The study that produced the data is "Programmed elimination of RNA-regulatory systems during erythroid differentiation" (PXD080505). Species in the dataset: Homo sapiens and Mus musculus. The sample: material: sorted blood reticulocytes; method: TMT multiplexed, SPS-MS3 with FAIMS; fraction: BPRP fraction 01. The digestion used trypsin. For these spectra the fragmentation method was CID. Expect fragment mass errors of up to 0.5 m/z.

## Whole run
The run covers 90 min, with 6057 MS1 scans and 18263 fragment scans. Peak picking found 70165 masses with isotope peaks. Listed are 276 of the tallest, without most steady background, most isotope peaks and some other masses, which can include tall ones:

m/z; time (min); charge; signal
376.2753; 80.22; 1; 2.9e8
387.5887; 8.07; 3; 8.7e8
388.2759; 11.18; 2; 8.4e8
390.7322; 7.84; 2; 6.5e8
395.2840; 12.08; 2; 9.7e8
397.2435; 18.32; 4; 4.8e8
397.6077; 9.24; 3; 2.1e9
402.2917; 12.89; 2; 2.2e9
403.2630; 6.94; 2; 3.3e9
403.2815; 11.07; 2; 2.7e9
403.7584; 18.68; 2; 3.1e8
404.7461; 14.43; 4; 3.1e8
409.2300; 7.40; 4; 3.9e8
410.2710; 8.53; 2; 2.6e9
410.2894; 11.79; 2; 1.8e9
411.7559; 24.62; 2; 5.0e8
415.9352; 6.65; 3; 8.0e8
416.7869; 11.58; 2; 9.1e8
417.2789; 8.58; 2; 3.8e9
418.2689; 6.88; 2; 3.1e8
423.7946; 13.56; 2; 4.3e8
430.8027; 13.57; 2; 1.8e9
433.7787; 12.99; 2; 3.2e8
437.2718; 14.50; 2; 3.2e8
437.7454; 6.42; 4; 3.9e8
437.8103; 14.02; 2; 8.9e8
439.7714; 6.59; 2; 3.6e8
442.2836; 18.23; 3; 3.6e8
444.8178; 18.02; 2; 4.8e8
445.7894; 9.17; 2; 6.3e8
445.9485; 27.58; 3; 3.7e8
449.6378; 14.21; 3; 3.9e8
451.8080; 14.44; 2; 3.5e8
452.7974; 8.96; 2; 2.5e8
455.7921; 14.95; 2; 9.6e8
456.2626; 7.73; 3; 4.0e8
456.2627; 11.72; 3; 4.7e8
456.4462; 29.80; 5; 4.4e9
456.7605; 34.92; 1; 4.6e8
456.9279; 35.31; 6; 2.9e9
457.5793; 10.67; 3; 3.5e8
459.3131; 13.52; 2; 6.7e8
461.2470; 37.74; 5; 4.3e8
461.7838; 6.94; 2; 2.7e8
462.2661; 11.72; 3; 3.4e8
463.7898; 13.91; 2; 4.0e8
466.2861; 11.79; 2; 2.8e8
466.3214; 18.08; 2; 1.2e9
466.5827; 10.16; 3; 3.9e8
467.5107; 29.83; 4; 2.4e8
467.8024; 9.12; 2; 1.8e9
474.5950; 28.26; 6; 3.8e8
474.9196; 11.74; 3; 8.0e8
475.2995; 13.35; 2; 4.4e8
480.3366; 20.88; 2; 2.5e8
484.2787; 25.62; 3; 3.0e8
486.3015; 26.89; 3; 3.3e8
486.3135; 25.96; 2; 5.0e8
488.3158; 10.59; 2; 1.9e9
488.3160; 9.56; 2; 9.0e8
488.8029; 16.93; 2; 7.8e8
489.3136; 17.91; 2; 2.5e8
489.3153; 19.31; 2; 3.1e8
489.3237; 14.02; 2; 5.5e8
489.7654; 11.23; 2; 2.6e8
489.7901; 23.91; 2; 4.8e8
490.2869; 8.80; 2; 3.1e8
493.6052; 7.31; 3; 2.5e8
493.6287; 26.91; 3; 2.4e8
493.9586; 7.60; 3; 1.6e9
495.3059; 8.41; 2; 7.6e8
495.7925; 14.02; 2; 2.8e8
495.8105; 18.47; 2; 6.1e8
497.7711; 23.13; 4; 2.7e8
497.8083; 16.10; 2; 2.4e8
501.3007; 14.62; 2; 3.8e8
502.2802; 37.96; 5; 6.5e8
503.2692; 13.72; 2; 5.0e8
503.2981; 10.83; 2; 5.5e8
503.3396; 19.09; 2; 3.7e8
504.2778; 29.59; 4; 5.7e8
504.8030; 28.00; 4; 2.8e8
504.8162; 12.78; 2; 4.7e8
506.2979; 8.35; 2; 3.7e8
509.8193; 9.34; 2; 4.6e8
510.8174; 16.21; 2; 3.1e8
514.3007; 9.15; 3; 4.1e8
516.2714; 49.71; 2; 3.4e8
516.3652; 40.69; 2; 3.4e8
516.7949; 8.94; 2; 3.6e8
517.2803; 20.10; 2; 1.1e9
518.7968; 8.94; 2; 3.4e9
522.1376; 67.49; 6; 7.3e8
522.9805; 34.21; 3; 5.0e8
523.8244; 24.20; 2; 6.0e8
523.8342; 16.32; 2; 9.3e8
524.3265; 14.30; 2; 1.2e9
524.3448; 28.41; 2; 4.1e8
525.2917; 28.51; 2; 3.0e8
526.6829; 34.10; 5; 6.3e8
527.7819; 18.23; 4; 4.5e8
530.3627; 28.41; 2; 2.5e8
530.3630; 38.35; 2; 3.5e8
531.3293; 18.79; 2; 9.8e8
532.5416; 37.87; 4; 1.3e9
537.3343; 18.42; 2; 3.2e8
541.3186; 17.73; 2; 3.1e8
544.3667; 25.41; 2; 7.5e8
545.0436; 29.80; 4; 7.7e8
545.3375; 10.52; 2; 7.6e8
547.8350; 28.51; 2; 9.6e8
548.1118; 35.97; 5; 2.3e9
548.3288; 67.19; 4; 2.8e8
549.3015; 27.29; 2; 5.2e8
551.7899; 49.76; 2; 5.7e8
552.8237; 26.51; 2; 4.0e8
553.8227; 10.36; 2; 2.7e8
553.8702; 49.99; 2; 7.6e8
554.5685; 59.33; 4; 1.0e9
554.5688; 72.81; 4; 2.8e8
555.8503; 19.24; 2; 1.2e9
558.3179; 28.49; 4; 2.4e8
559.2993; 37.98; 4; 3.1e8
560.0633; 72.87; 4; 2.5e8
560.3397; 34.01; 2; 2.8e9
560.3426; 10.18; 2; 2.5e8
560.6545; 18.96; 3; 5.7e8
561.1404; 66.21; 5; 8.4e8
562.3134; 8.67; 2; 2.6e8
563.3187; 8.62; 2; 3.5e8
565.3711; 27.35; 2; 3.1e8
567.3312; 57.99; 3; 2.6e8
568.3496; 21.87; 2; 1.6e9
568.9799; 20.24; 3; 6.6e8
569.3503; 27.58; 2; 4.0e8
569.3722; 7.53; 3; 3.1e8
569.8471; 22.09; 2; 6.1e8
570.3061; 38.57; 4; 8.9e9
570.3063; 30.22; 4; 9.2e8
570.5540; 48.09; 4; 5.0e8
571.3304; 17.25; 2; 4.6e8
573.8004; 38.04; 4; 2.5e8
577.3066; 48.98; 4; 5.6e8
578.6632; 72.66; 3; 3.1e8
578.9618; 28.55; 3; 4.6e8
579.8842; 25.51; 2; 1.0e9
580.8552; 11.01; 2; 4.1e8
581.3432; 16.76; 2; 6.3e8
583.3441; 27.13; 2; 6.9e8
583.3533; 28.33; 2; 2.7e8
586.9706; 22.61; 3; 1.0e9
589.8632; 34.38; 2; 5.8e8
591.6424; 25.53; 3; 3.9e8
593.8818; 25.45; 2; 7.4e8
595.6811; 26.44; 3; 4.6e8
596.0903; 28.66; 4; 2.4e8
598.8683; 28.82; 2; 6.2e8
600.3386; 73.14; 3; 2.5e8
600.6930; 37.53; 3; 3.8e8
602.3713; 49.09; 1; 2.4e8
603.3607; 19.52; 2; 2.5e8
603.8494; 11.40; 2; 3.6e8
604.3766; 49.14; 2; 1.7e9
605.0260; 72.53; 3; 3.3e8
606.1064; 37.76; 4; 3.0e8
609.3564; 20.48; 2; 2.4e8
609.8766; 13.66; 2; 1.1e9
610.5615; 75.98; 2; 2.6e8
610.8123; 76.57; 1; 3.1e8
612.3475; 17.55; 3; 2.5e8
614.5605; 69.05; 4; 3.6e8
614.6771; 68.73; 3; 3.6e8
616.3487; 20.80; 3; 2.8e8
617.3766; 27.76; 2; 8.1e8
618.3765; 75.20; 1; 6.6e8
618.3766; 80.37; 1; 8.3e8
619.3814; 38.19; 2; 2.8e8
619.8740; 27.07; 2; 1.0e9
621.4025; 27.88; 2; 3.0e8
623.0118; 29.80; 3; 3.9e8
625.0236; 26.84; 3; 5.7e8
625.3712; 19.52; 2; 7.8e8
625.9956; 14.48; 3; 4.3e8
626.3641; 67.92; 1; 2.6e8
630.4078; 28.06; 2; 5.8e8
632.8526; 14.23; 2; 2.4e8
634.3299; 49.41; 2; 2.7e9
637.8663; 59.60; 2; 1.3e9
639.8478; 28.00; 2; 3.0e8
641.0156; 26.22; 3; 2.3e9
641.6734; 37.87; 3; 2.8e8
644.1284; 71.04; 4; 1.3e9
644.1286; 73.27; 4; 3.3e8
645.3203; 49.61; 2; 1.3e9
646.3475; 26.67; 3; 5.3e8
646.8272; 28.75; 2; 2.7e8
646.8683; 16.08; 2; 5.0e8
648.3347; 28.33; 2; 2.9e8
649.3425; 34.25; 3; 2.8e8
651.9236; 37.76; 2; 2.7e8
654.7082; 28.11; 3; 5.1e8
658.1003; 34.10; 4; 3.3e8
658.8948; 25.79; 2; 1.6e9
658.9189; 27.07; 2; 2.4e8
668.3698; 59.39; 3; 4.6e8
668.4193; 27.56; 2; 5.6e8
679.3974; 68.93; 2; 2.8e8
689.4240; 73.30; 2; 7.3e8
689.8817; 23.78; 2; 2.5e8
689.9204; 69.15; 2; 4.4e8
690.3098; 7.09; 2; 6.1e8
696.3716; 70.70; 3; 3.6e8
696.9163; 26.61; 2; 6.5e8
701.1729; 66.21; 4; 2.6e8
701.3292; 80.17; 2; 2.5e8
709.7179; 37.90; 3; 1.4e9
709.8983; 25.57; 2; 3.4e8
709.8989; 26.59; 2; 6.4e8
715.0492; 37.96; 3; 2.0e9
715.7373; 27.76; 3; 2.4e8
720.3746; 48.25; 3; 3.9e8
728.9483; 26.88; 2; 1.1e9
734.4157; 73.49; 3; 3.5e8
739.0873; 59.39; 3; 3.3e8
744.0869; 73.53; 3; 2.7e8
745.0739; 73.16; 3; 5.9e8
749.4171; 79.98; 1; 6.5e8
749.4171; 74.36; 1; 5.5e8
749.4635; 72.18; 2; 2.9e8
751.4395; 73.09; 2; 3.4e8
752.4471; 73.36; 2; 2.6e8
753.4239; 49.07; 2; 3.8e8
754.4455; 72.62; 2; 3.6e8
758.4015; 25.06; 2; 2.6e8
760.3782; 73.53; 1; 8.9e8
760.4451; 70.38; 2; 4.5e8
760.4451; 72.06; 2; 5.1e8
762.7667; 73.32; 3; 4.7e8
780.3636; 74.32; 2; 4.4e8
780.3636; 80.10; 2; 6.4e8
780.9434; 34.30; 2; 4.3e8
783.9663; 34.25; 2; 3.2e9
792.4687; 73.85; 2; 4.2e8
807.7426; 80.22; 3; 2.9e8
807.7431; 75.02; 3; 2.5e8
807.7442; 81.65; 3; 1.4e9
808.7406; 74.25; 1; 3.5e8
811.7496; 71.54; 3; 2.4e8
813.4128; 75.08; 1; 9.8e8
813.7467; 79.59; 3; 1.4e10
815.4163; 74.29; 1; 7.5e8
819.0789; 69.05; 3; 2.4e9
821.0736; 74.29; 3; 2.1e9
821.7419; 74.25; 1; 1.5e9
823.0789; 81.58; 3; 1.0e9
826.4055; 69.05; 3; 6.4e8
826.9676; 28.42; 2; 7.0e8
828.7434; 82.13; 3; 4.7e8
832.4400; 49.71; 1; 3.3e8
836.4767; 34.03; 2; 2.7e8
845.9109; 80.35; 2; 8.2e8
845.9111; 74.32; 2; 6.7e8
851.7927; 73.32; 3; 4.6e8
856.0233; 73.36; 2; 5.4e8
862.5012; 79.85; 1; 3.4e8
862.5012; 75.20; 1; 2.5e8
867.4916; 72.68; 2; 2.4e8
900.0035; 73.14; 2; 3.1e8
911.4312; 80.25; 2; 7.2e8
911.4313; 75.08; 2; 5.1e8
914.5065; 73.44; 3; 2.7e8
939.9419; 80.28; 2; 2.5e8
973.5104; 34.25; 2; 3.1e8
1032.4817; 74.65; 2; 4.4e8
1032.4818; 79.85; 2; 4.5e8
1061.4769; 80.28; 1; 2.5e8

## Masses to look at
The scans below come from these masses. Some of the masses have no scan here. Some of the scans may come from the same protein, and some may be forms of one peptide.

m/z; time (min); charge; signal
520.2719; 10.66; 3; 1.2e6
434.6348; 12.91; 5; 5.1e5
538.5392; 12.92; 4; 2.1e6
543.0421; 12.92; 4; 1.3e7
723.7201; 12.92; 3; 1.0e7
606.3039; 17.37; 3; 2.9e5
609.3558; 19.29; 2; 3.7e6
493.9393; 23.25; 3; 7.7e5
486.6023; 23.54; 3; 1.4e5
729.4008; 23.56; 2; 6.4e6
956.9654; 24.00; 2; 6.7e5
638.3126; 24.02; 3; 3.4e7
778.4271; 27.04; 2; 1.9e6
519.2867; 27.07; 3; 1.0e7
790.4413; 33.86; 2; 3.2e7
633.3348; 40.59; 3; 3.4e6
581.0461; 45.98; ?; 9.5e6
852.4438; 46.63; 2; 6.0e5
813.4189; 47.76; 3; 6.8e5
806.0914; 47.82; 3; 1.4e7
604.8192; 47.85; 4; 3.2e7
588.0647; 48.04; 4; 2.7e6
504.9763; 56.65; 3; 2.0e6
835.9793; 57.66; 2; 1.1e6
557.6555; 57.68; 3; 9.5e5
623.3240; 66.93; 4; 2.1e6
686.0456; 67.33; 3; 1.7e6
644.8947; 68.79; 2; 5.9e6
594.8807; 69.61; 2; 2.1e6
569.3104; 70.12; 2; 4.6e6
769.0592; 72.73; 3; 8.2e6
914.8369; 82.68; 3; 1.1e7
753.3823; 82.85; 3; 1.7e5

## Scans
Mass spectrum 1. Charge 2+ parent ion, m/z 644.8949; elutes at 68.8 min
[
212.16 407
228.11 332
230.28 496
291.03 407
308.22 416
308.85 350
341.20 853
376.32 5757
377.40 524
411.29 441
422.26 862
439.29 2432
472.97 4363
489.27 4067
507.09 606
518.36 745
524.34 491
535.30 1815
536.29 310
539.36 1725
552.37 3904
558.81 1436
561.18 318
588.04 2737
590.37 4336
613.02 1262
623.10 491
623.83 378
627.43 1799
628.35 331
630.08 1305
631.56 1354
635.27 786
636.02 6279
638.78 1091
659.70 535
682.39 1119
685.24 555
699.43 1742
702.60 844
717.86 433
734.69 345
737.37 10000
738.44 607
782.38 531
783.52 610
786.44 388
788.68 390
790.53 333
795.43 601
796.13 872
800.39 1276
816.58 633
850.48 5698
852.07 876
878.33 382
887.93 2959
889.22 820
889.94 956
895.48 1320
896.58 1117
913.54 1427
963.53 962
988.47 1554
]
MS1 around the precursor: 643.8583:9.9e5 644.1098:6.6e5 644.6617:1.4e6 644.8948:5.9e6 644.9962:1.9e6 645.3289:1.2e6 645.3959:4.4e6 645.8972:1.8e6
ID: NPNLLFTLK[TMT6plex]
Assignment confidence: almost certain, 99%
Protein: Ran-binding protein 9 (Ranbp9, P69566)
Assignments: b2 212.16, b3-18 308.22, y1 376.32, y1+i 377.40, a4 411.29, b4-17 422.26, b4 439.29, y2 489.27, a5 524.34, b5-17 535.30, b5-17+i 536.29, y7^2 539.36, b5 552.37, y8^2 588.04, y3 590.37, prec-18^2 636.02, b6-17 682.39, b6 699.43, y4 737.37, y4+i 738.44, b7-18 782.38, b7-17 783.52, b7 800.39, y5 850.48, b8-18 895.48, b8 913.54, y6 963.53

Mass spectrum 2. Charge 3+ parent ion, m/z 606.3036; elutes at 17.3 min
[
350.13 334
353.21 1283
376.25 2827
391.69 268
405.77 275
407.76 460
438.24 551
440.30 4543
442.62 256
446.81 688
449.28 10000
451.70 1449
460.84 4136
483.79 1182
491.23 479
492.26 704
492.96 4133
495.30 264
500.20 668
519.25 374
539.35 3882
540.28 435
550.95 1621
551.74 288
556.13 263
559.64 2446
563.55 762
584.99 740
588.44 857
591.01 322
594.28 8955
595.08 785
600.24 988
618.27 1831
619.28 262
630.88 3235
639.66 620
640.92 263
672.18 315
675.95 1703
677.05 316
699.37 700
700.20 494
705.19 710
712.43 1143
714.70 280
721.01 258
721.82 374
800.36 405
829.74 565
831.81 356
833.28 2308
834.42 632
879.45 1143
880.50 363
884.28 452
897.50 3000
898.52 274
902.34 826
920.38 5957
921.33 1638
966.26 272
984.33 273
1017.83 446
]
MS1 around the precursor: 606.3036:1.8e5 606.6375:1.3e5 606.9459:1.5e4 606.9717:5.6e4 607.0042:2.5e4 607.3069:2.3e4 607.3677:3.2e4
ID: [TMT6plex]-EC[Carbamidomethyl]VSQSPTC[Carbamidomethyl]YK[TMT6plex]
Assignment confidence: almost certain, 99%
Protein: Neuroblastoma amplified sequence (Nbas, E9Q411)
Assignments: b4^2 353.21, y1 376.25, y5^2 449.28, b6-18^2 451.70, b6^2 460.84, y6-18^2 483.79, a2 491.23, y6^2 492.96, b2 519.25, y2 539.35, y2+i 540.28, b8-18^2 550.95, b8^2 559.64, y8^2 or b3-18 600.24, b3 618.27, b3+i 619.28, b9-18^2 630.88, y3 699.37, b10-18^2 712.43, y4 800.36, b5 833.28, b5+i 834.42, y5-18 879.45, y5-18+i 880.50, y5 897.50, y5+i 898.52, b6-18 902.34, b6 920.38, b6+i 921.33

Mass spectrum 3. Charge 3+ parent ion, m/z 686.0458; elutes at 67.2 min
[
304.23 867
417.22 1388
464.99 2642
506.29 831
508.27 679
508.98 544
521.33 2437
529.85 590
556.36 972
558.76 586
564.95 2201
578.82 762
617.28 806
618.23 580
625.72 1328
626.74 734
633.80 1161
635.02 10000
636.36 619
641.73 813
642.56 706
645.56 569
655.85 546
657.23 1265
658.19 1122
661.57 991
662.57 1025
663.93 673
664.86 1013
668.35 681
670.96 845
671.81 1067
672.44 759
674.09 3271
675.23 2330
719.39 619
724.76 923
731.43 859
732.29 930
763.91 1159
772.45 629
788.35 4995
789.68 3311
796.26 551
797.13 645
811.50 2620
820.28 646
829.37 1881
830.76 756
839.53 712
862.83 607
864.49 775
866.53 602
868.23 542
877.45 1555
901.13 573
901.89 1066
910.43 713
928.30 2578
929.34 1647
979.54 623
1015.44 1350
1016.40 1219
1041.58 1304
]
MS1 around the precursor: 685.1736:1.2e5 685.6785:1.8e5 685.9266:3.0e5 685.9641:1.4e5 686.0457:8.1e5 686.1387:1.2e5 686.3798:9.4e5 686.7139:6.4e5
ID: [TMT6plex]-AEQVDGVINLGNSLIER
Assignment confidence: almost certain, 99%
Protein: Spectrin alpha chain, erythrocytic 1 (Spta1, P08032)
Assignments: y2 304.23, y3 417.22, y9^2 508.27, b8^2 521.33, y10^2 564.95, y5 617.28, b10^2 635.02, b4 657.23, y6 731.43, b13^2 763.91, b5 772.45, y7 788.35, b14-18^2 or b6-18 811.50, b6 829.37, b15^2 877.45, b7-18 910.43, b7 928.30, b7+i 929.34, y9 1015.44, b8 1041.58

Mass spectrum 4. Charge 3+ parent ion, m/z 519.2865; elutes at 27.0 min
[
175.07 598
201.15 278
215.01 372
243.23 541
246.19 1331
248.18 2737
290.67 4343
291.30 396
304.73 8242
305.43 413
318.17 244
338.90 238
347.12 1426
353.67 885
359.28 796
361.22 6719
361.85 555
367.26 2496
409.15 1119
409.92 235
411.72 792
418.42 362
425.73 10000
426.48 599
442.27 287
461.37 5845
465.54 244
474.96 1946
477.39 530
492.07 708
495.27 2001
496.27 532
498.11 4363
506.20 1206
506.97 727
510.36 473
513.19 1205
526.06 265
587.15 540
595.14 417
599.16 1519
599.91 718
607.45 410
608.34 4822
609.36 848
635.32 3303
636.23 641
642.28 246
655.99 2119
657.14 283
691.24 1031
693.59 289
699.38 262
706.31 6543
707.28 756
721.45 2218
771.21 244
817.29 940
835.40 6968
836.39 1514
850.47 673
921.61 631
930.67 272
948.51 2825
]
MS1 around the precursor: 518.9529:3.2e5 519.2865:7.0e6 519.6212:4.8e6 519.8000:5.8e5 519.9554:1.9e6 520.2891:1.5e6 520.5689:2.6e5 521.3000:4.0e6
ID: [TMT6plex]-HQLLEAEM[Oxidation]LAR
Assignment confidence: almost certain, 99%
Protein: Spectrin alpha chain, erythrocytic 1 (Spta1, P08032)
Assignments: y1 175.07, y2 246.19, b2^2 248.18, b3^2 304.73, y5^2 318.17, y6^2 353.67, y3 359.28, b4^2 361.22, b1 367.26, y7-18^2 409.15, y7^2 418.42, b5^2 425.73, b6^2 461.37, y8^2 474.96, b2 495.27, b2+i 496.27, y4 506.20, prec-18^3 513.19, b8^2 599.16, b3 608.34, b3+i 609.36, y5 635.32, y5+i 636.23, b9^2 655.99, b10^2 691.24, y6 706.31, y6+i 707.28, b4 721.45, y7 835.40, y7+i 836.39, b5 850.47, b6 921.61, y8 948.51

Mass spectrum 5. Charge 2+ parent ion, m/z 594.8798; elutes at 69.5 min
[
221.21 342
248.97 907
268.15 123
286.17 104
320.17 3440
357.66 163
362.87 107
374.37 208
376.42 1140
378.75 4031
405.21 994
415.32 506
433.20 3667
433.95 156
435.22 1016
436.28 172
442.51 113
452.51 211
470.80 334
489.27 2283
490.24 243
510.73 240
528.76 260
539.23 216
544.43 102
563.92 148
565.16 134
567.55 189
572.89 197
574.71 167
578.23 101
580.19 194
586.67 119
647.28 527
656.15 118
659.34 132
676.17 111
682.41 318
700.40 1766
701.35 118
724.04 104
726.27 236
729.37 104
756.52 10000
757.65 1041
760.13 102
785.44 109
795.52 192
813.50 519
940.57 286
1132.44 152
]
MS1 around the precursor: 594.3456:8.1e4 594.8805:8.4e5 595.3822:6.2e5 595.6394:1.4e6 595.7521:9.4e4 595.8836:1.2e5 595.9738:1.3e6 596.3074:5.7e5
ID: TFALPGIIK[TMT6plex]
Assignment confidence: almost certain, 99%
Protein: F-BAR domain only protein 2 (Fcho2, Q3UQN2)
Assignments: a2 221.21, b2 248.97, b3 320.17, y1 376.42, y5^2 378.75, a4 405.21, b4-18 415.32, b4 433.20, y6^2 435.22, y7^2 470.80, y2 489.27, y2+i 490.24, b7-18 682.41, b7 700.40, b7+i 701.35, y5 756.52, y5+i 757.65, b8 813.50, y7 940.57

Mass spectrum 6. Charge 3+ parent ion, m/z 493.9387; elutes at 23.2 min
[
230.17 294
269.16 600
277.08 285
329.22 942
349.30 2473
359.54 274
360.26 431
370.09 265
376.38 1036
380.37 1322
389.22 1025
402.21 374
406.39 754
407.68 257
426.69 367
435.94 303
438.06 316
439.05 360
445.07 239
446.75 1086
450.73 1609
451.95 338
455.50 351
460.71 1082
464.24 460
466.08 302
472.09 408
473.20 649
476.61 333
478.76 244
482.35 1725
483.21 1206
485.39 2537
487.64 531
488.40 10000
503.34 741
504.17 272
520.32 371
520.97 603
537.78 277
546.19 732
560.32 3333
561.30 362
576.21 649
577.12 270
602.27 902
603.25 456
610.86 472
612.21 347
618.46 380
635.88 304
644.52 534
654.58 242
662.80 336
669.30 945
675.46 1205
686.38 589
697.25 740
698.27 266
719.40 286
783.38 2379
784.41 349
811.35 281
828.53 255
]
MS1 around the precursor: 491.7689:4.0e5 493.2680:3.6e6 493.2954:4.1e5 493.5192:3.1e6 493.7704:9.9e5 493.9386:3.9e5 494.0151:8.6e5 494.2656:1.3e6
ID: [TMT6plex]-VPGWNHGNITR
Assignment confidence: almost certain, 99%
Protein: Phosphatidylinositol 3,4,5-trisphosphate 5-phosphatase 1 (Inpp5d, Q9ES52)
Assignments: b1 329.22, y6^2 349.30, y3 389.22, b6^2 460.71, y4 503.34, y4+i 504.17, y5 560.32, y5+i 561.30, y10^2 576.21, b4 669.30, y6 697.25, y6+i 698.27, b5 783.38, b5+i 784.41, y7 811.35

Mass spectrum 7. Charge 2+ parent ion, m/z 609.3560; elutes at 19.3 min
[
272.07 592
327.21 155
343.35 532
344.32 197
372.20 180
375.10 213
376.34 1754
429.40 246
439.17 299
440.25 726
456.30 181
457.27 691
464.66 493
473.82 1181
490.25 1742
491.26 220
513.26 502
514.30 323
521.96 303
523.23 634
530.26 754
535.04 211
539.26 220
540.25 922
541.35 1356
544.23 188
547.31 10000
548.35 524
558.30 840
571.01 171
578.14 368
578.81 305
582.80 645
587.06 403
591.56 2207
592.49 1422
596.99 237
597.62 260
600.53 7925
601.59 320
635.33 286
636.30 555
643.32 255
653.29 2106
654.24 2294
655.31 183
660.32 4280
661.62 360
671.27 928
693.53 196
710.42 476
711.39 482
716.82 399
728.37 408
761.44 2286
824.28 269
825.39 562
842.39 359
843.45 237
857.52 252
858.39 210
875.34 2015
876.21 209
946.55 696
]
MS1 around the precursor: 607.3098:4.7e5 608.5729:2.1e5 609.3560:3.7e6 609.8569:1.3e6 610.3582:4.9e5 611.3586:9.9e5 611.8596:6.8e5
ID: TGIANTLGNK[TMT6plex]
Assignment confidence: almost certain, 99%
Protein: Phosphatidylinositol 3,4,5-trisphosphate 5-phosphatase 1 (Inpp5d, Q9ES52) (or a close relative)
Assignments: b3 272.07, b4 343.35, y1 376.34, b5-18 439.17, b5-17 440.25, b5 457.27, y7^2 473.82, y2 490.25, y2+i 491.26, b6-18 540.25, b6-17 541.35, y3 547.31, y3+i 548.35, b6 558.30, prec-18^2 600.53, b7-18 653.29, b7-17 654.24, b7-17+i 655.31, y4 660.32, b7 671.27, b8-18 710.42, b8-17 711.39, b8 728.37, y5 761.44, b9-17 825.39, b9 842.39, b9+i 843.45, y6-18 857.52, y6 875.34, y6+i 876.21, y7 946.55

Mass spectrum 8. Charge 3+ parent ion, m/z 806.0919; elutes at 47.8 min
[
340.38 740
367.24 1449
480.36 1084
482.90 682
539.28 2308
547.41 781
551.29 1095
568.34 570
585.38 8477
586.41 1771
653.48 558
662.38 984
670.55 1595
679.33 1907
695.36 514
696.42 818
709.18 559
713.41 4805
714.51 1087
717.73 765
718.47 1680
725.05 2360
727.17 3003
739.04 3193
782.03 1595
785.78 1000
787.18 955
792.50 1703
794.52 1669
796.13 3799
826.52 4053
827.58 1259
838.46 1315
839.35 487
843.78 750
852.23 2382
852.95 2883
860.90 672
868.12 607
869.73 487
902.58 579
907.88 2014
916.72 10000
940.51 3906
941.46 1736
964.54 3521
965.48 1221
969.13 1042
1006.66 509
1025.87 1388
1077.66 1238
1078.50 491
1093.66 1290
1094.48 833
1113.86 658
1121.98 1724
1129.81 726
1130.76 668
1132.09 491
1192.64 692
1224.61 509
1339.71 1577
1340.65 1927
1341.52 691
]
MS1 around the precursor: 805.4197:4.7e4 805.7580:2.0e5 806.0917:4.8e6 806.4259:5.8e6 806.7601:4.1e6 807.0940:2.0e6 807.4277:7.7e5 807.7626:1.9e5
ID: [TMT6plex]-HLAQIGDEMDHNIQPTLVR
Assignment confidence: almost certain, 99%
Protein: BH3-interacting domain death agonist (Bid, P70444)
Assignments: b4^2 340.38, b1 367.24, b2 480.36, b7^2 482.90, y9^2 539.28, b8^2 547.41, b3 551.29, y5-17 568.34, y5 585.38, y5+i 586.41, y11-18^2 653.48, y11^2 or b4-17 662.38, b10^2 670.55, b4 679.33, y6-18 695.36, y6-17 696.42, y6 713.41, y6+i 714.51, y12^2 727.17, b11^2 739.04, b5 792.50, b12^2 796.13, y7 826.52, y7+i 827.58, b13^2 852.23, y15^2 869.73, b14^2 916.72, y8 940.51, y8+i 941.46, b7 964.54, b7+i 965.48, y17^2 969.13, b16-18^2 1006.66, y18^2 1025.87, y9 1077.66, y9+i 1078.50, b8 1093.66, b8+i 1094.48, b18^2 1121.98, y10 1192.64, b9 1224.61, b10 1339.71

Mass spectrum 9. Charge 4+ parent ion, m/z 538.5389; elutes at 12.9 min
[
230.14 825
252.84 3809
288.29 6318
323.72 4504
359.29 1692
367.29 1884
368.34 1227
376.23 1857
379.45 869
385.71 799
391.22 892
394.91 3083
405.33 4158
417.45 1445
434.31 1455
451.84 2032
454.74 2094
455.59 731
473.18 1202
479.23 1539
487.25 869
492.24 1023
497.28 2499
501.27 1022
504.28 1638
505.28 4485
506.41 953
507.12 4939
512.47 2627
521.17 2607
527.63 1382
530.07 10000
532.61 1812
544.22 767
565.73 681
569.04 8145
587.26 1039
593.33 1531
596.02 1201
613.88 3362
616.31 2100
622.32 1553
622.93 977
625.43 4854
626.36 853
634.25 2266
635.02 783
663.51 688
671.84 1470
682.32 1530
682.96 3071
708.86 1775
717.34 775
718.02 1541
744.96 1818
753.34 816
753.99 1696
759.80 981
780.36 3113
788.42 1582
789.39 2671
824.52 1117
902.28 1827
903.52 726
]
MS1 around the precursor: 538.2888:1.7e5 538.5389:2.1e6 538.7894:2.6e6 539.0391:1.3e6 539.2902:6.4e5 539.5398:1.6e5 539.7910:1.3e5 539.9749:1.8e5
ID: [TMT6plex]-HHAAYVNNLNAT[Dehydrated]EEK[TMT6plex]
Assignment confidence: more likely than not, 75%
Runners-up: [TMT6plex]-HHAAYVNNLNATE[Dehydrated]EK[TMT6plex] [less likely, 10%]
Protein: Superoxide dismutase [Mn], mitochondrial (Sod2, P09671)
Assignments, taking the likeliest candidate: b2^2 252.84, b3^2 288.29, b4^2 323.72, y4^2 or y1-17 359.29, b1 367.29, y1 376.23, y5^2 394.91, b5^2 405.33, y6^2 451.84, b6^2 454.74, b2 504.28, y2 505.28, y2+i 506.41, y8^2 565.73, b8^2 569.04, y3-18 or b9-18^2 616.31, y9^2 622.32, b9^2 625.43, y3 634.25, y10^2 671.84, b10^2 682.32, y4 717.34, b11^2 718.02, y11^2 753.34, y5 788.42, y6 902.28

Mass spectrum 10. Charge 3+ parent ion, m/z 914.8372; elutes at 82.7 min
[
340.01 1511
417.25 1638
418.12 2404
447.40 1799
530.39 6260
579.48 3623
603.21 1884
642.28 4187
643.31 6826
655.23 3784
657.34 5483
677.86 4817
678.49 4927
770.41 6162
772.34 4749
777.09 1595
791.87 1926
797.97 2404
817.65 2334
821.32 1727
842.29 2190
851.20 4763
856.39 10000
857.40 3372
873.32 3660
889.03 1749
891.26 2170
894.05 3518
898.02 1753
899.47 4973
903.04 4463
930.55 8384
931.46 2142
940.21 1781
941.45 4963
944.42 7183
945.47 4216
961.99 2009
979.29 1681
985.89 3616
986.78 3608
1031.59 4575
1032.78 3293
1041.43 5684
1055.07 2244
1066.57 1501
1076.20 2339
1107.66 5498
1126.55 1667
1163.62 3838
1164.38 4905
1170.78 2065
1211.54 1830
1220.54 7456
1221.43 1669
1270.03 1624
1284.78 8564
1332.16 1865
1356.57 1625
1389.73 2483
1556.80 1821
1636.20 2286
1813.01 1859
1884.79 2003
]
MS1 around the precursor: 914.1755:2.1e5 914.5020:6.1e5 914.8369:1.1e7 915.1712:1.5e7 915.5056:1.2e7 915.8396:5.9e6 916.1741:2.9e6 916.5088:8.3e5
ID: [TMT6plex]-TIGGVISSPELAEDLTGTEILLER
Assignment confidence: almost certain, 99%
Protein: Spectrin alpha chain, erythrocytic 1 (Spta1, P08032)
Assignments: y3 417.25, y4 530.39, y5 643.31, b5 657.34, b12^2 677.86, b6 770.41, y6 772.34, y15-18^2 842.29, y15^2 851.20, b15^2 856.39, y7 873.32, b16-18^2 898.02, y8 930.55, y8+i 931.46, b8 944.42, b8+i 945.47, b18^2 985.89, y9 1031.59, y9+i 1032.78, b9 1041.43, y10-18 1126.55, b21^2 1163.62, b10 1170.78, b22-18^2 or b22-17^2 1211.54, b22^2 1220.54, b23^2 1284.78, b16 1813.01

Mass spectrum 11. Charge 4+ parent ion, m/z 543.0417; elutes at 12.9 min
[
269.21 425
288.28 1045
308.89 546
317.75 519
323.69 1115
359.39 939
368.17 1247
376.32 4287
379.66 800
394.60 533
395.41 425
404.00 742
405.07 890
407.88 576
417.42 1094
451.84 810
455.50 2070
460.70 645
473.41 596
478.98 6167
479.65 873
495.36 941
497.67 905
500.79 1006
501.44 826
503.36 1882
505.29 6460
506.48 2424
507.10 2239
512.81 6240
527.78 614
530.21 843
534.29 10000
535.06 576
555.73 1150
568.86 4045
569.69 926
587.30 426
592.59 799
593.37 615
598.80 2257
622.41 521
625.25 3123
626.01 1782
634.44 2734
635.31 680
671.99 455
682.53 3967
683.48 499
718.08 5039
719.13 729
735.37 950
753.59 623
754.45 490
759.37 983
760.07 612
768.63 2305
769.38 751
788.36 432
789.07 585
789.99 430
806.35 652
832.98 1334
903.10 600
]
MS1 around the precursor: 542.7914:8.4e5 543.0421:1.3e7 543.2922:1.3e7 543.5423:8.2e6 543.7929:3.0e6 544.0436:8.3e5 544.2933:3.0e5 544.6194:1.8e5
ID: [TMT6plex]-HHAAYVNNLNATEEK[TMT6plex]
Assignment confidence: almost certain, 99%
Protein: Superoxide dismutase [Mn], mitochondrial (Sod2, P09671)
Assignments: b3^2 288.28, b4^2 323.69, y1 376.32, b9^3 417.42, b11^3 478.98, y2 505.29, y2+i 506.48, b12^3 512.81, b8^2 568.86, b14^3 598.80, b9^2 625.25, y3 634.44, y3+i 635.31, b10^2 682.53, b11^2 718.08, y4 735.37, b12^2 768.63, y5 806.35, b13^2 832.98

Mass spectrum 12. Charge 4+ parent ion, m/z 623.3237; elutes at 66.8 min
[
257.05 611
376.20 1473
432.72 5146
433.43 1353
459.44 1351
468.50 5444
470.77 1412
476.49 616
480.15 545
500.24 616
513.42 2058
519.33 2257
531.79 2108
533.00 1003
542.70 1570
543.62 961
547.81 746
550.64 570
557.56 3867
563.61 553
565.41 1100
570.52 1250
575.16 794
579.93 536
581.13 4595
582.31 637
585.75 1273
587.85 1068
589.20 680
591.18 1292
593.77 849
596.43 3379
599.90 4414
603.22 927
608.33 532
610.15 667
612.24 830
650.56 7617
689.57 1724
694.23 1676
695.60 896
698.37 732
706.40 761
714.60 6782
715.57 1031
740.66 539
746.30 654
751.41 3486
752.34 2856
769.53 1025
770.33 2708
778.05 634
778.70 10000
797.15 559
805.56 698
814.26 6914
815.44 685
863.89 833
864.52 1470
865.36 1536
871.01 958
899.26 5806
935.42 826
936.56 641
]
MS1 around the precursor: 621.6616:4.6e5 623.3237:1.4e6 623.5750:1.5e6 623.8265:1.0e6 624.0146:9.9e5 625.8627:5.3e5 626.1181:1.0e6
ID: [TMT6plex]-YSTIGLAQQWDQLHQLGM[Oxidation]R
Assignment confidence: almost certain, 99%
Protein: Spectrin alpha chain, erythrocytic 1 (Spta1, P08032)
Assignments: b2 480.15, y12^3 519.33, y9^2 557.56, b3 581.13, b3+i 582.31, b9^2 596.43, y15^3 599.90, y5-17 603.22, y10^2 650.56, b10^2 689.57, b4 694.23, y11^2 714.60, b5 751.41, y12^2 778.70, y13^2 814.26, b6 864.52, y15^2 899.26, b7 935.42

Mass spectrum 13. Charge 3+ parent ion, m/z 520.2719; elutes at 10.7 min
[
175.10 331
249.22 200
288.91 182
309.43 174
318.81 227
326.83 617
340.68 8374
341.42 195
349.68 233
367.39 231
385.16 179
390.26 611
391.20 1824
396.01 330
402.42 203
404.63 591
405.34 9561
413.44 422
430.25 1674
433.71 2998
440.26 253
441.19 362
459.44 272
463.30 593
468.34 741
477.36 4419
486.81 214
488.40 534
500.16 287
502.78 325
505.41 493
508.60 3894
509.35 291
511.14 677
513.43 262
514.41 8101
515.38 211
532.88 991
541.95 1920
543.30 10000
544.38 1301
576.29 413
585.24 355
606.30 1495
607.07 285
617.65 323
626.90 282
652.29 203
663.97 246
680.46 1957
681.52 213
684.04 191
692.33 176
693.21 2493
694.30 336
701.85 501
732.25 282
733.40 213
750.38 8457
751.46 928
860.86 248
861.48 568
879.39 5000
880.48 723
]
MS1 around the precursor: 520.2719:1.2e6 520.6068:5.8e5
ID: [TMT6plex]-SLLHEGSESTNR
Assignment confidence: almost certain, 99%
Protein: Phosphatidylinositol 3,4,5-trisphosphate 5-phosphatase 1 (Inpp5d, Q9ES52)
Assignments: y1 175.10, b4^2 340.68, y3 390.26, b5^2 405.34, b2 430.25, b6^2 433.71, y8^2 440.26, b7^2 or y4 477.36, y9^2 508.60, prec-18^3 514.41, b8-18^2 532.88, b8^2 541.95, b3 543.30, b3+i 544.38, y5 606.30, b4 680.46, b4+i 681.52, y6 or b11^2 693.21, y7 750.38, y7+i 751.46, y8 879.39, y8+i 880.48

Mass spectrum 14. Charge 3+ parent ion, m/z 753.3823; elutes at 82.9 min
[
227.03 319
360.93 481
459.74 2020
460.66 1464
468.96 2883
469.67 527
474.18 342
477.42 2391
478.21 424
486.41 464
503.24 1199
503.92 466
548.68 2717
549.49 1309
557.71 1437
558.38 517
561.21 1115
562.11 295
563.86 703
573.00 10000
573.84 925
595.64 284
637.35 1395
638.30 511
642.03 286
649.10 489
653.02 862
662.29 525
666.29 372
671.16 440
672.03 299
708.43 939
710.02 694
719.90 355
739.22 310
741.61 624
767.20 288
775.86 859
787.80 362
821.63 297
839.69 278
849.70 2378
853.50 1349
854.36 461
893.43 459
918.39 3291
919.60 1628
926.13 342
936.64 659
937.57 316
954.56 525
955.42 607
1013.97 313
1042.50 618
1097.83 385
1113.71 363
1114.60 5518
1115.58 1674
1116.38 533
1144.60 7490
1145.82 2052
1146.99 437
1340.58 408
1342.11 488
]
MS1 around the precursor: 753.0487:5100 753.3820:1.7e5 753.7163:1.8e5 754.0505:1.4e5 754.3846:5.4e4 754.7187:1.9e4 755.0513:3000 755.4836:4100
ID: [TMT6plex]-IFFTDTC[Carbamidomethyl]PEPLFSELGR
Assignment confidence: almost certain, 99%
Protein: Syntaxin-binding protein 2 (Stxbp2, Q64324)
Assignments: y8^2 459.74, y4 474.18, b7^2 557.71, y5 561.21, y5+i 562.11, y10^2 573.00, b3 637.35, b3+i 638.30, y11^2 653.02, y6 708.43, b11^2 775.86, y7 821.63, b12^2 849.70, b5 853.50, b5+i 854.36, y8 918.39, b6 954.56, b15^2 1013.97, b16^2 1042.50, b7 1114.60, b7+i 1115.58, y10 1144.60, b9 1340.58

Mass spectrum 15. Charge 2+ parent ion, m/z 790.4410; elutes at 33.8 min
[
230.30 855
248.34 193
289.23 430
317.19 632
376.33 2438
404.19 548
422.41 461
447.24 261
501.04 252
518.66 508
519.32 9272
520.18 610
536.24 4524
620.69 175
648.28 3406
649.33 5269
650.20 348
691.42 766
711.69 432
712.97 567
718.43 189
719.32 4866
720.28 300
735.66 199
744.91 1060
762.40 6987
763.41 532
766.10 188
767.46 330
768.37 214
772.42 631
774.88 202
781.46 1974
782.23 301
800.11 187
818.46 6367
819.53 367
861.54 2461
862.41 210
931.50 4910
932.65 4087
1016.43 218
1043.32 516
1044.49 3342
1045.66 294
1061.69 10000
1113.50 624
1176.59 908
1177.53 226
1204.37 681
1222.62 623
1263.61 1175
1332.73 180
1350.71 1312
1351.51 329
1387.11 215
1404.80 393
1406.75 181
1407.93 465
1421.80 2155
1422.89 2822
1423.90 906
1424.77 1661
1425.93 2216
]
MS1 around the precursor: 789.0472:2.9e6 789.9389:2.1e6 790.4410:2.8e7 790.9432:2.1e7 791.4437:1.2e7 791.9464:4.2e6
ID: [TMT6plex]-SSDEAVILC[Carbamidomethyl]K[TMT6plex]
Assignment confidence: almost certain, 99%
Protein: 26S proteasome non-ATPase regulatory subunit 13 (Psmd13, Q9WVJ2)
Assignments: a1 289.23, b1 317.19, y1 376.33, b2 404.19, b3 519.32, b3+i 520.18, y2 536.24, b4 648.28, y3 649.33, y3+i 650.20, a5 691.42, b5 719.32, b5+i 720.28, y4 762.40, y4+i 763.41, prec-18^2 781.46, b6 818.46, b6+i 819.53, y5 861.54, y5+i 862.41, b7 931.50, b8 1044.49, b8+i 1045.66, y7 1061.69, y8 1176.59, y8+i 1177.53, y9 1263.61

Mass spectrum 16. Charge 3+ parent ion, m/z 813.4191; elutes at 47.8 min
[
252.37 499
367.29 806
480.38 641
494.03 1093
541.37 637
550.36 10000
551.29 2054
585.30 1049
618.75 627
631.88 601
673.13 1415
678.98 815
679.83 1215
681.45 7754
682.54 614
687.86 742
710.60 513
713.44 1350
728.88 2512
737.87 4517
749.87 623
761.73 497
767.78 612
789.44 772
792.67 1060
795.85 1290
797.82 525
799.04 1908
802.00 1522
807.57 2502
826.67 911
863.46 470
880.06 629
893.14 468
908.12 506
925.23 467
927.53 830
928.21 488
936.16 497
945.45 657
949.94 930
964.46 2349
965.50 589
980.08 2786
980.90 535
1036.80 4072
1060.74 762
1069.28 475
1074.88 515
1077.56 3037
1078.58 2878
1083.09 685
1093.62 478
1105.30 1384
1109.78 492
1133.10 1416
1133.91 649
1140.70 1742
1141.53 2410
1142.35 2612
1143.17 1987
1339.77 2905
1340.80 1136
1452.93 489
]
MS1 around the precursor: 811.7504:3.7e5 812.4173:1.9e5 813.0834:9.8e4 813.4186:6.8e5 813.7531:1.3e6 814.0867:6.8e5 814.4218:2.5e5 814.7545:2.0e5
Against scan 8, the neutral mass is about 21.98 Da heavier. Shared peaks include scan 8's b1, b2, b7, b8, y5, y6 and y9. Moved by the same mass, divided by the ion's charge: that scan's b10^2 to 681.45, b11^2 to 749.87, b13^2 to 863.46, b14^2 to 927.53, y12^2 to 737.87.
ID: [TMT6plex]-HLAQIGDEMDHNIQPTLVR and a sodium ion in place of a proton (+21.982 Da), position not fixed by the fragments
Assignment confidence: highly likely, 90%
Protein: BH3-interacting domain death agonist (Bid, P70444)
Assignments: b1 367.29, b2 480.38, y5 585.30, b10^2 681.45, y6 713.44, y12-18^2 728.88, y12^2 737.87, b11^2 749.87, y13^2 795.85, b12-18^2 797.82, prec-18^3 807.57, b13^2 863.46, b14^2 927.53, b7 964.46, b7+i 965.50, y17^2 980.08, y18^2 1036.80, y9 1077.56, b17^2 1083.09, b8 1093.62

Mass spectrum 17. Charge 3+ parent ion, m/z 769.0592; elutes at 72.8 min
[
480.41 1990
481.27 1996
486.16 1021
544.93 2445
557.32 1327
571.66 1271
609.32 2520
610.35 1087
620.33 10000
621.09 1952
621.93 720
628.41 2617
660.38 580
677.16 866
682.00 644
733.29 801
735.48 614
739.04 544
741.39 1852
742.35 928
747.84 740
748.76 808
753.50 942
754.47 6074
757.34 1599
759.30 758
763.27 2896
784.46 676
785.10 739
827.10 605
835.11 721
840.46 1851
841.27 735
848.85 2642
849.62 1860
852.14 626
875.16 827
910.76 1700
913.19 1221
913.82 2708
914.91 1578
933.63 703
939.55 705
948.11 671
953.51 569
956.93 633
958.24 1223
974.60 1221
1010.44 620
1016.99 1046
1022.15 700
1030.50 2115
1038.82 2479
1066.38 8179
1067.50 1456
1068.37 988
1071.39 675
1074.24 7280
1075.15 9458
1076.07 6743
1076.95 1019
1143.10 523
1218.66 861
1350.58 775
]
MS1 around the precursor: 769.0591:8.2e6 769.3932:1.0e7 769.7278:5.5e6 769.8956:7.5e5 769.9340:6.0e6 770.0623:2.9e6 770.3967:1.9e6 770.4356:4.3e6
ID: [TMT6plex]-GAQAAIVVYDITNEESFAR and a sodium ion in place of a proton (+21.982 Da), position not fixed by the fragments
Assignment confidence: highly likely, 90%
Protein: Ras-related protein Rab-5A (Rab5a, Q9CQD1)
Assignments: y4 480.41, b3 486.16, b4 557.32, y5 609.32, b10^2 620.33, b5 628.41, b11^2 677.16, y12^2 733.29, b6 741.39, b6+i 742.35, prec-18^3 763.27, b13^2 784.46, b7 840.46, b7+i 841.27, b14^2 848.85, y15^2 875.16, y16^2 910.76, b15^2 913.82, b8 939.55, b16-18^2 948.11, y8 953.51, b16^2 956.93, y17^2 974.60, b17^2 1030.50, y9 or b18^2 1066.38

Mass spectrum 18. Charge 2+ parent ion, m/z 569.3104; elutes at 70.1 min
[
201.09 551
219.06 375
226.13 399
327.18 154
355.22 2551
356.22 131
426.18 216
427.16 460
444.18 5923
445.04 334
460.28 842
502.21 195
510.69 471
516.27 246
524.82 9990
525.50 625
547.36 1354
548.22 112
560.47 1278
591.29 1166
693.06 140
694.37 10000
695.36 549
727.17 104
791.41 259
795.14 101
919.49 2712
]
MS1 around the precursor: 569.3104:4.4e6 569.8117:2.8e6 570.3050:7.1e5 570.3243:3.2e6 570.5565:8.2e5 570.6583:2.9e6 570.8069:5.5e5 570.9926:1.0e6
ID: [TMT6plex]-LGFFPQEA
Assignment confidence: almost certain, 99%
Protein: RAB3A interacting protein (rabin3)-like 1 (Rab3il1, D3YZ86)
Assignments: y2-18 201.09, y2 219.06, y4-18 426.18, y4-17 427.16, y4 444.18, y4+i 445.04, b3 547.36, b3+i 548.22, prec-18^2 560.47, y5 591.29, b4 694.37, b4+i 695.36, b5 791.41, b6 919.49

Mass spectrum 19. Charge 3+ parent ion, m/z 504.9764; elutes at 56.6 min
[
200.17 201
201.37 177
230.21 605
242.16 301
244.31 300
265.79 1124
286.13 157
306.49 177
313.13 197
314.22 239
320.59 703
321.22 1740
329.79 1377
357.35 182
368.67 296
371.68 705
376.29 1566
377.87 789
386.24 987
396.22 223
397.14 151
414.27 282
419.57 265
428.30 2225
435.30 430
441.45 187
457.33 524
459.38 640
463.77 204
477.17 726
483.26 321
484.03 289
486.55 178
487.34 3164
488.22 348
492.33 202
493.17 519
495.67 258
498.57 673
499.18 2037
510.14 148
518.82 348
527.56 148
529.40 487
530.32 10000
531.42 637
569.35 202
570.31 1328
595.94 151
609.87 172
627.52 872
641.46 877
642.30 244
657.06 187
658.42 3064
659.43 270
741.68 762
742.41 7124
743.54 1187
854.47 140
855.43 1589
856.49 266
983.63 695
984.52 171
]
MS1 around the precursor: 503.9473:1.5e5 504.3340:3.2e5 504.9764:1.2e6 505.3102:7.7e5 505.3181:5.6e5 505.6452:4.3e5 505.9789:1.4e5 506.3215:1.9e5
ID: [TMT6plex]-LNIGDLQAT[Dehydrated]K[TMT6plex]
Assignment confidence: highly likely, 90%
Protein: 26S proteasome non-ATPase regulatory subunit 13 (Psmd13, Q9WVJ2)
Assignments: y2^2 230.21, y3^2 265.79, y4^2 329.79, y1 376.29, y5^2 386.24, b6^2 428.30, b2 457.33, y2 459.38, b7-18^2 483.26, b7^2 492.33, prec-18^3 499.18, b8-18^2 518.82, y3 530.32, y3+i 531.42, b9^2 569.35, b3 570.31, b4 627.52, y4-17 641.46, y4-17+i 642.30, y4 658.42, y4+i 659.43, b5 742.41, b5+i 743.54, b6 855.43, b6+i 856.49, b7 983.63, b7+i 984.52

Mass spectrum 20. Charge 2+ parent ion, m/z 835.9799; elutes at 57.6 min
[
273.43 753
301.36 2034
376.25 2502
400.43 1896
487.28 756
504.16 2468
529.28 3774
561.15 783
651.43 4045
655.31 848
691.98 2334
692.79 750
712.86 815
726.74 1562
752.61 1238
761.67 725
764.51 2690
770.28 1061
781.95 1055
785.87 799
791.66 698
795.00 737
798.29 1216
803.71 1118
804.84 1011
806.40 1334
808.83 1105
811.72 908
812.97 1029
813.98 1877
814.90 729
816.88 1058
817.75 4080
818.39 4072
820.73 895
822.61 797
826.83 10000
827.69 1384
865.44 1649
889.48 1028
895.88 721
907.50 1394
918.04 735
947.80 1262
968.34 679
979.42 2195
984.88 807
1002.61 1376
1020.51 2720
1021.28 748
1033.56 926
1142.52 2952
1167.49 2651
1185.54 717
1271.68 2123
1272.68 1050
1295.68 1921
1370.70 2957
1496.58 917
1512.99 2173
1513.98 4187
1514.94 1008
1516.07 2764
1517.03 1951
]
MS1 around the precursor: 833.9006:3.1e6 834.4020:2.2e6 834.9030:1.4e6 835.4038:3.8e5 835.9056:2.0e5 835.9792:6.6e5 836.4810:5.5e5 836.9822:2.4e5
ID: [TMT6plex]-AVEYNTLFQK[TMT6plex]
Assignment confidence: almost certain, 99%
Protein: AP-1 complex subunit gamma-like 2 (Ap1g2, O88512)
Assignments: b1 301.36, y1 376.25, b2 400.43, y2-17 487.28, y2 504.16, b3 529.28, y3 651.43, y4 764.51, b5 806.40, prec-18^2 826.83, y5 865.44, b6-18 889.48, b6 907.50, y6 979.42, b7-18 1002.61, b7 1020.51, y7 1142.52, b8 1167.49, y8 1271.68, y8+i 1272.68, b9 1295.68, y9 1370.70

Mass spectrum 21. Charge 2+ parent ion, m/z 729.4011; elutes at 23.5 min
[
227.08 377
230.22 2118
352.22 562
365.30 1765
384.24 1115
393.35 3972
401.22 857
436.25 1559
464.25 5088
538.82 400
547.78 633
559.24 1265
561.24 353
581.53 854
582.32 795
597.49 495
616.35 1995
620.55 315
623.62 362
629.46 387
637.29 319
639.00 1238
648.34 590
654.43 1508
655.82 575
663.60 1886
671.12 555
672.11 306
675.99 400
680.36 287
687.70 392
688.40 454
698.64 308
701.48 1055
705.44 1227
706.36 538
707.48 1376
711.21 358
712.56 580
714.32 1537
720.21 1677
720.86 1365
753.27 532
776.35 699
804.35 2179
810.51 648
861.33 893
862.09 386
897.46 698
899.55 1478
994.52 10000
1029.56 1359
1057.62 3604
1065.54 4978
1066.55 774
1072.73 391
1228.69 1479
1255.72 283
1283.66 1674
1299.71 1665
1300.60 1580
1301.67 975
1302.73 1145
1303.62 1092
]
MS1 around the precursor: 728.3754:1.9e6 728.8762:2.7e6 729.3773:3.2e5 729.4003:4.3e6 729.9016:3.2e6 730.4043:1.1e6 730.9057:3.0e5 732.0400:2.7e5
ID: [TMT6plex]-YAPSGVGPVPER
Assignment confidence: almost certain, 99%
Protein: RAB3A interacting protein (rabin3)-like 1 (Rab3il1, D3YZ86)
Assignments: a1 365.30, y3-17 384.24, b1 393.35, y3 401.22, a2 436.25, b2 464.25, b3 561.24, y5 597.49, y6-17 637.29, b4 648.34, y6 654.43, b5 705.44, b5+i 706.36, prec-18^2 720.21, y7 753.27, a6 776.35, b6 804.35, y8 810.51, b7 861.33, y9 897.46, y10 994.52, a9 1029.56, b9 1057.62, y11 1065.54, y11+i 1066.55, a11 1255.72, b11 1283.66

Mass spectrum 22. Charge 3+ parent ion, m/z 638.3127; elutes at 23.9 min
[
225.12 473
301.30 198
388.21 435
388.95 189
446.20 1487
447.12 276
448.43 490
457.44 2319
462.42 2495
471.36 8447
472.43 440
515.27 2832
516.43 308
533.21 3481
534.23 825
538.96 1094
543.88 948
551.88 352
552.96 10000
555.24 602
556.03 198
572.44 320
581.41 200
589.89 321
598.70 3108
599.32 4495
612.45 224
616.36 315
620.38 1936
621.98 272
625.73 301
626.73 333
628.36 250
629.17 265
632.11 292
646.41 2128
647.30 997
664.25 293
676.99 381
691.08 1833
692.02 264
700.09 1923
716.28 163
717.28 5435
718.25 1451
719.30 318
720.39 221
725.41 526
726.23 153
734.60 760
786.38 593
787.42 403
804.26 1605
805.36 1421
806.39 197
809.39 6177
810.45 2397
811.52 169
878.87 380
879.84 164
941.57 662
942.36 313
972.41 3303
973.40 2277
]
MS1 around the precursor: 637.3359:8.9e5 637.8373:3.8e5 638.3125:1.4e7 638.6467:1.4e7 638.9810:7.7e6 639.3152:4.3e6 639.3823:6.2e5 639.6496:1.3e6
ID: [TMT6plex]-LGDSDSHYYISPSSR
Assignment confidence: almost certain, 99%
Protein: RAB3A interacting protein (rabin3)-like 1 (Rab3il1, D3YZ86)
Assignments: y4 446.20, y4+i 447.12, b7-18^2 462.42, b7^2 471.36, b3 515.27, b3+i 516.43, y5 533.21, y5+i 534.23, b8-18^2 543.88, b8^2 552.96, y9^2 555.24, y10^2 598.70, y6-18 628.36, y6 646.41, y6+i 647.30, y12^2 700.09, b5 717.28, b5+i 718.25, b6 804.26, y7 809.39, y7+i 810.45, y8 972.41, y8+i 973.40

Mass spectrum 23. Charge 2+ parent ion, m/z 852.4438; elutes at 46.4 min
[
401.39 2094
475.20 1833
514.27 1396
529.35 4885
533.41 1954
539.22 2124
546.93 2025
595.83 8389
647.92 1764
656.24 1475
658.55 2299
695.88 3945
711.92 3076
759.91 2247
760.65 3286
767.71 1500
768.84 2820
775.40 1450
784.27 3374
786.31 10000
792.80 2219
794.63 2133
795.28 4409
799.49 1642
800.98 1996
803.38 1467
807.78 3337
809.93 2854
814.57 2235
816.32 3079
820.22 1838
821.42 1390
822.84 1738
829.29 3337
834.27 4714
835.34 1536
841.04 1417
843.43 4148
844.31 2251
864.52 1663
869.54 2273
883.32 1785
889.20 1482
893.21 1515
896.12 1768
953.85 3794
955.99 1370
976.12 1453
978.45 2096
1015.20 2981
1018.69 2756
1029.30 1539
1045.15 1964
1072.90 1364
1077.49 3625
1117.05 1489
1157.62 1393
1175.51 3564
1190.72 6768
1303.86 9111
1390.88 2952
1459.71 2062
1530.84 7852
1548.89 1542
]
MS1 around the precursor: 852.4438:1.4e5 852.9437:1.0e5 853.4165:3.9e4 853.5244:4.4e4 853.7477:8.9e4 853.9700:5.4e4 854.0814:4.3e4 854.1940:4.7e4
ID: [TMT6plex]-LADEQYQLLSSAH
Assignment confidence: almost certain, 99%
Protein: Spectrin alpha chain, erythrocytic 1 (Spta1, P08032)
Assignments: y4 401.39, y5 514.27, b3 529.35, b4 658.55, b5 786.31, prec-18^2 843.43, b7 1077.49, y10-18 1157.62, y10 1175.51, b8 1190.72, b9 1303.86, b10 1390.88, b11-18 1459.71, b12-18 1530.84, b12 1548.89

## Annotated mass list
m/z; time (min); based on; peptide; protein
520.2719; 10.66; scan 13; [TMT6plex]-SLLHEGSESTNR; Inpp5d
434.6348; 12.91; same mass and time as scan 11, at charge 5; [TMT6plex]-HHAAYVNNLNATEEK[TMT6plex]; Sod2
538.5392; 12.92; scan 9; [TMT6plex]-HHAAYVNNLNAT[Dehydrated]EEK[TMT6plex] (site uncertain); Sod2
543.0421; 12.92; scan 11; [TMT6plex]-HHAAYVNNLNATEEK[TMT6plex]; Sod2
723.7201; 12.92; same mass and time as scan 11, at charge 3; [TMT6plex]-HHAAYVNNLNATEEK[TMT6plex]; Sod2
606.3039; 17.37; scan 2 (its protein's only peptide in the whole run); [TMT6plex]-EC[Carbamidomethyl]VSQSPTC[Carbamidomethyl]YK[TMT6plex]; Nbas (rests on one peptide)
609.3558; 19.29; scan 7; TGIANTLGNK[TMT6plex]; Inpp5d (or a close relative)
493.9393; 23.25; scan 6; [TMT6plex]-VPGWNHGNITR; Inpp5d
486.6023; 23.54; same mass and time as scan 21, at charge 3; [TMT6plex]-YAPSGVGPVPER; Rab3il1
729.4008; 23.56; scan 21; [TMT6plex]-YAPSGVGPVPER; Rab3il1
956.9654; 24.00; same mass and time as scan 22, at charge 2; [TMT6plex]-LGDSDSHYYISPSSR; Rab3il1
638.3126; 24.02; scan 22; [TMT6plex]-LGDSDSHYYISPSSR; Rab3il1
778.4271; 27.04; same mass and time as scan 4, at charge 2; [TMT6plex]-HQLLEAEM[Oxidation]LAR; Spta1
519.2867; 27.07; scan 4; [TMT6plex]-HQLLEAEM[Oxidation]LAR; Spta1
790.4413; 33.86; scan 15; [TMT6plex]-SSDEAVILC[Carbamidomethyl]K[TMT6plex]; Psmd13
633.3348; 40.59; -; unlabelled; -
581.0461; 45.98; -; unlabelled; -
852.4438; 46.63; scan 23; [TMT6plex]-LADEQYQLLSSAH; Spta1
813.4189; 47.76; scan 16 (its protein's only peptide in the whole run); [TMT6plex]-HLAQIGDEMDHNIQPTLVR with a sodium ion in place of a proton (+21.982 Da); the site is not settled; Bid (rests on one peptide)
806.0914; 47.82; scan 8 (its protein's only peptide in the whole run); [TMT6plex]-HLAQIGDEMDHNIQPTLVR; Bid (rests on one peptide)
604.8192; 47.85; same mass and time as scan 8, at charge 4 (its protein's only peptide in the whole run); [TMT6plex]-HLAQIGDEMDHNIQPTLVR; Bid (rests on one peptide)
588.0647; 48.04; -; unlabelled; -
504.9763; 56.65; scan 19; [TMT6plex]-LNIGDLQAT[Dehydrated]K[TMT6plex]; Psmd13
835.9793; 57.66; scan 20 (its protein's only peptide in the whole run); [TMT6plex]-AVEYNTLFQK[TMT6plex]; Ap1g2 (rests on one peptide)
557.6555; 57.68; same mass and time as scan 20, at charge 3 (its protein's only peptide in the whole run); [TMT6plex]-AVEYNTLFQK[TMT6plex]; Ap1g2 (rests on one peptide)
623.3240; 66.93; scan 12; [TMT6plex]-YSTIGLAQQWDQLHQLGM[Oxidation]R; Spta1
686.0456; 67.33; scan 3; [TMT6plex]-AEQVDGVINLGNSLIER; Spta1
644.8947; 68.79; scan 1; NPNLLFTLK[TMT6plex]; Ranbp9
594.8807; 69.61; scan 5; TFALPGIIK[TMT6plex]; Fcho2
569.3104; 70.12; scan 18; [TMT6plex]-LGFFPQEA; Rab3il1
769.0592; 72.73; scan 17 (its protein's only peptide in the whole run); [TMT6plex]-GAQAAIVVYDITNEESFAR with a sodium ion in place of a proton (+21.982 Da); the site is not settled; Rab5a (rests on one peptide)
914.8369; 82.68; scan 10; [TMT6plex]-TIGGVISSPELAEDLTGTEILLER; Spta1
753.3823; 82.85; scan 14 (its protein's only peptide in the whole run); [TMT6plex]-IFFTDTC[Carbamidomethyl]PEPLFSELGR; Stxbp2 (rests on one peptide)

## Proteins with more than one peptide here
- Scans 3, 4, 10, 12 and 23: 5 peptides of Spectrin alpha chain, erythrocytic 1 (Spta1, P08032). These scans cover residues 1169-1181, 1305-1328, 1550-1566, 1647-1657 and 2229-2247 of its 2415 residues.
- Scans 6, 7 and 13: 3 peptides of Phosphatidylinositol 3,4,5-trisphosphate 5-phosphatase 1 (Inpp5d, Q9ES52). These scans cover residues 5-15, 284-295 and 515-524 of its 1191 residues. 1 of the peptides could also come from a close relative.
- Scans 15 and 19: 2 peptides of 26S proteasome non-ATPase regulatory subunit 13 (Psmd13, Q9WVJ2). These scans cover residues 106-115 and 123-132 of its 376 residues.
- Scans 18, 21 and 22: 3 peptides of RAB3A interacting protein (rabin3)-like 1 (Rab3il1, D3YZ86). These scans cover residues 29-40, 365-379 and 423-430 of its 430 residues.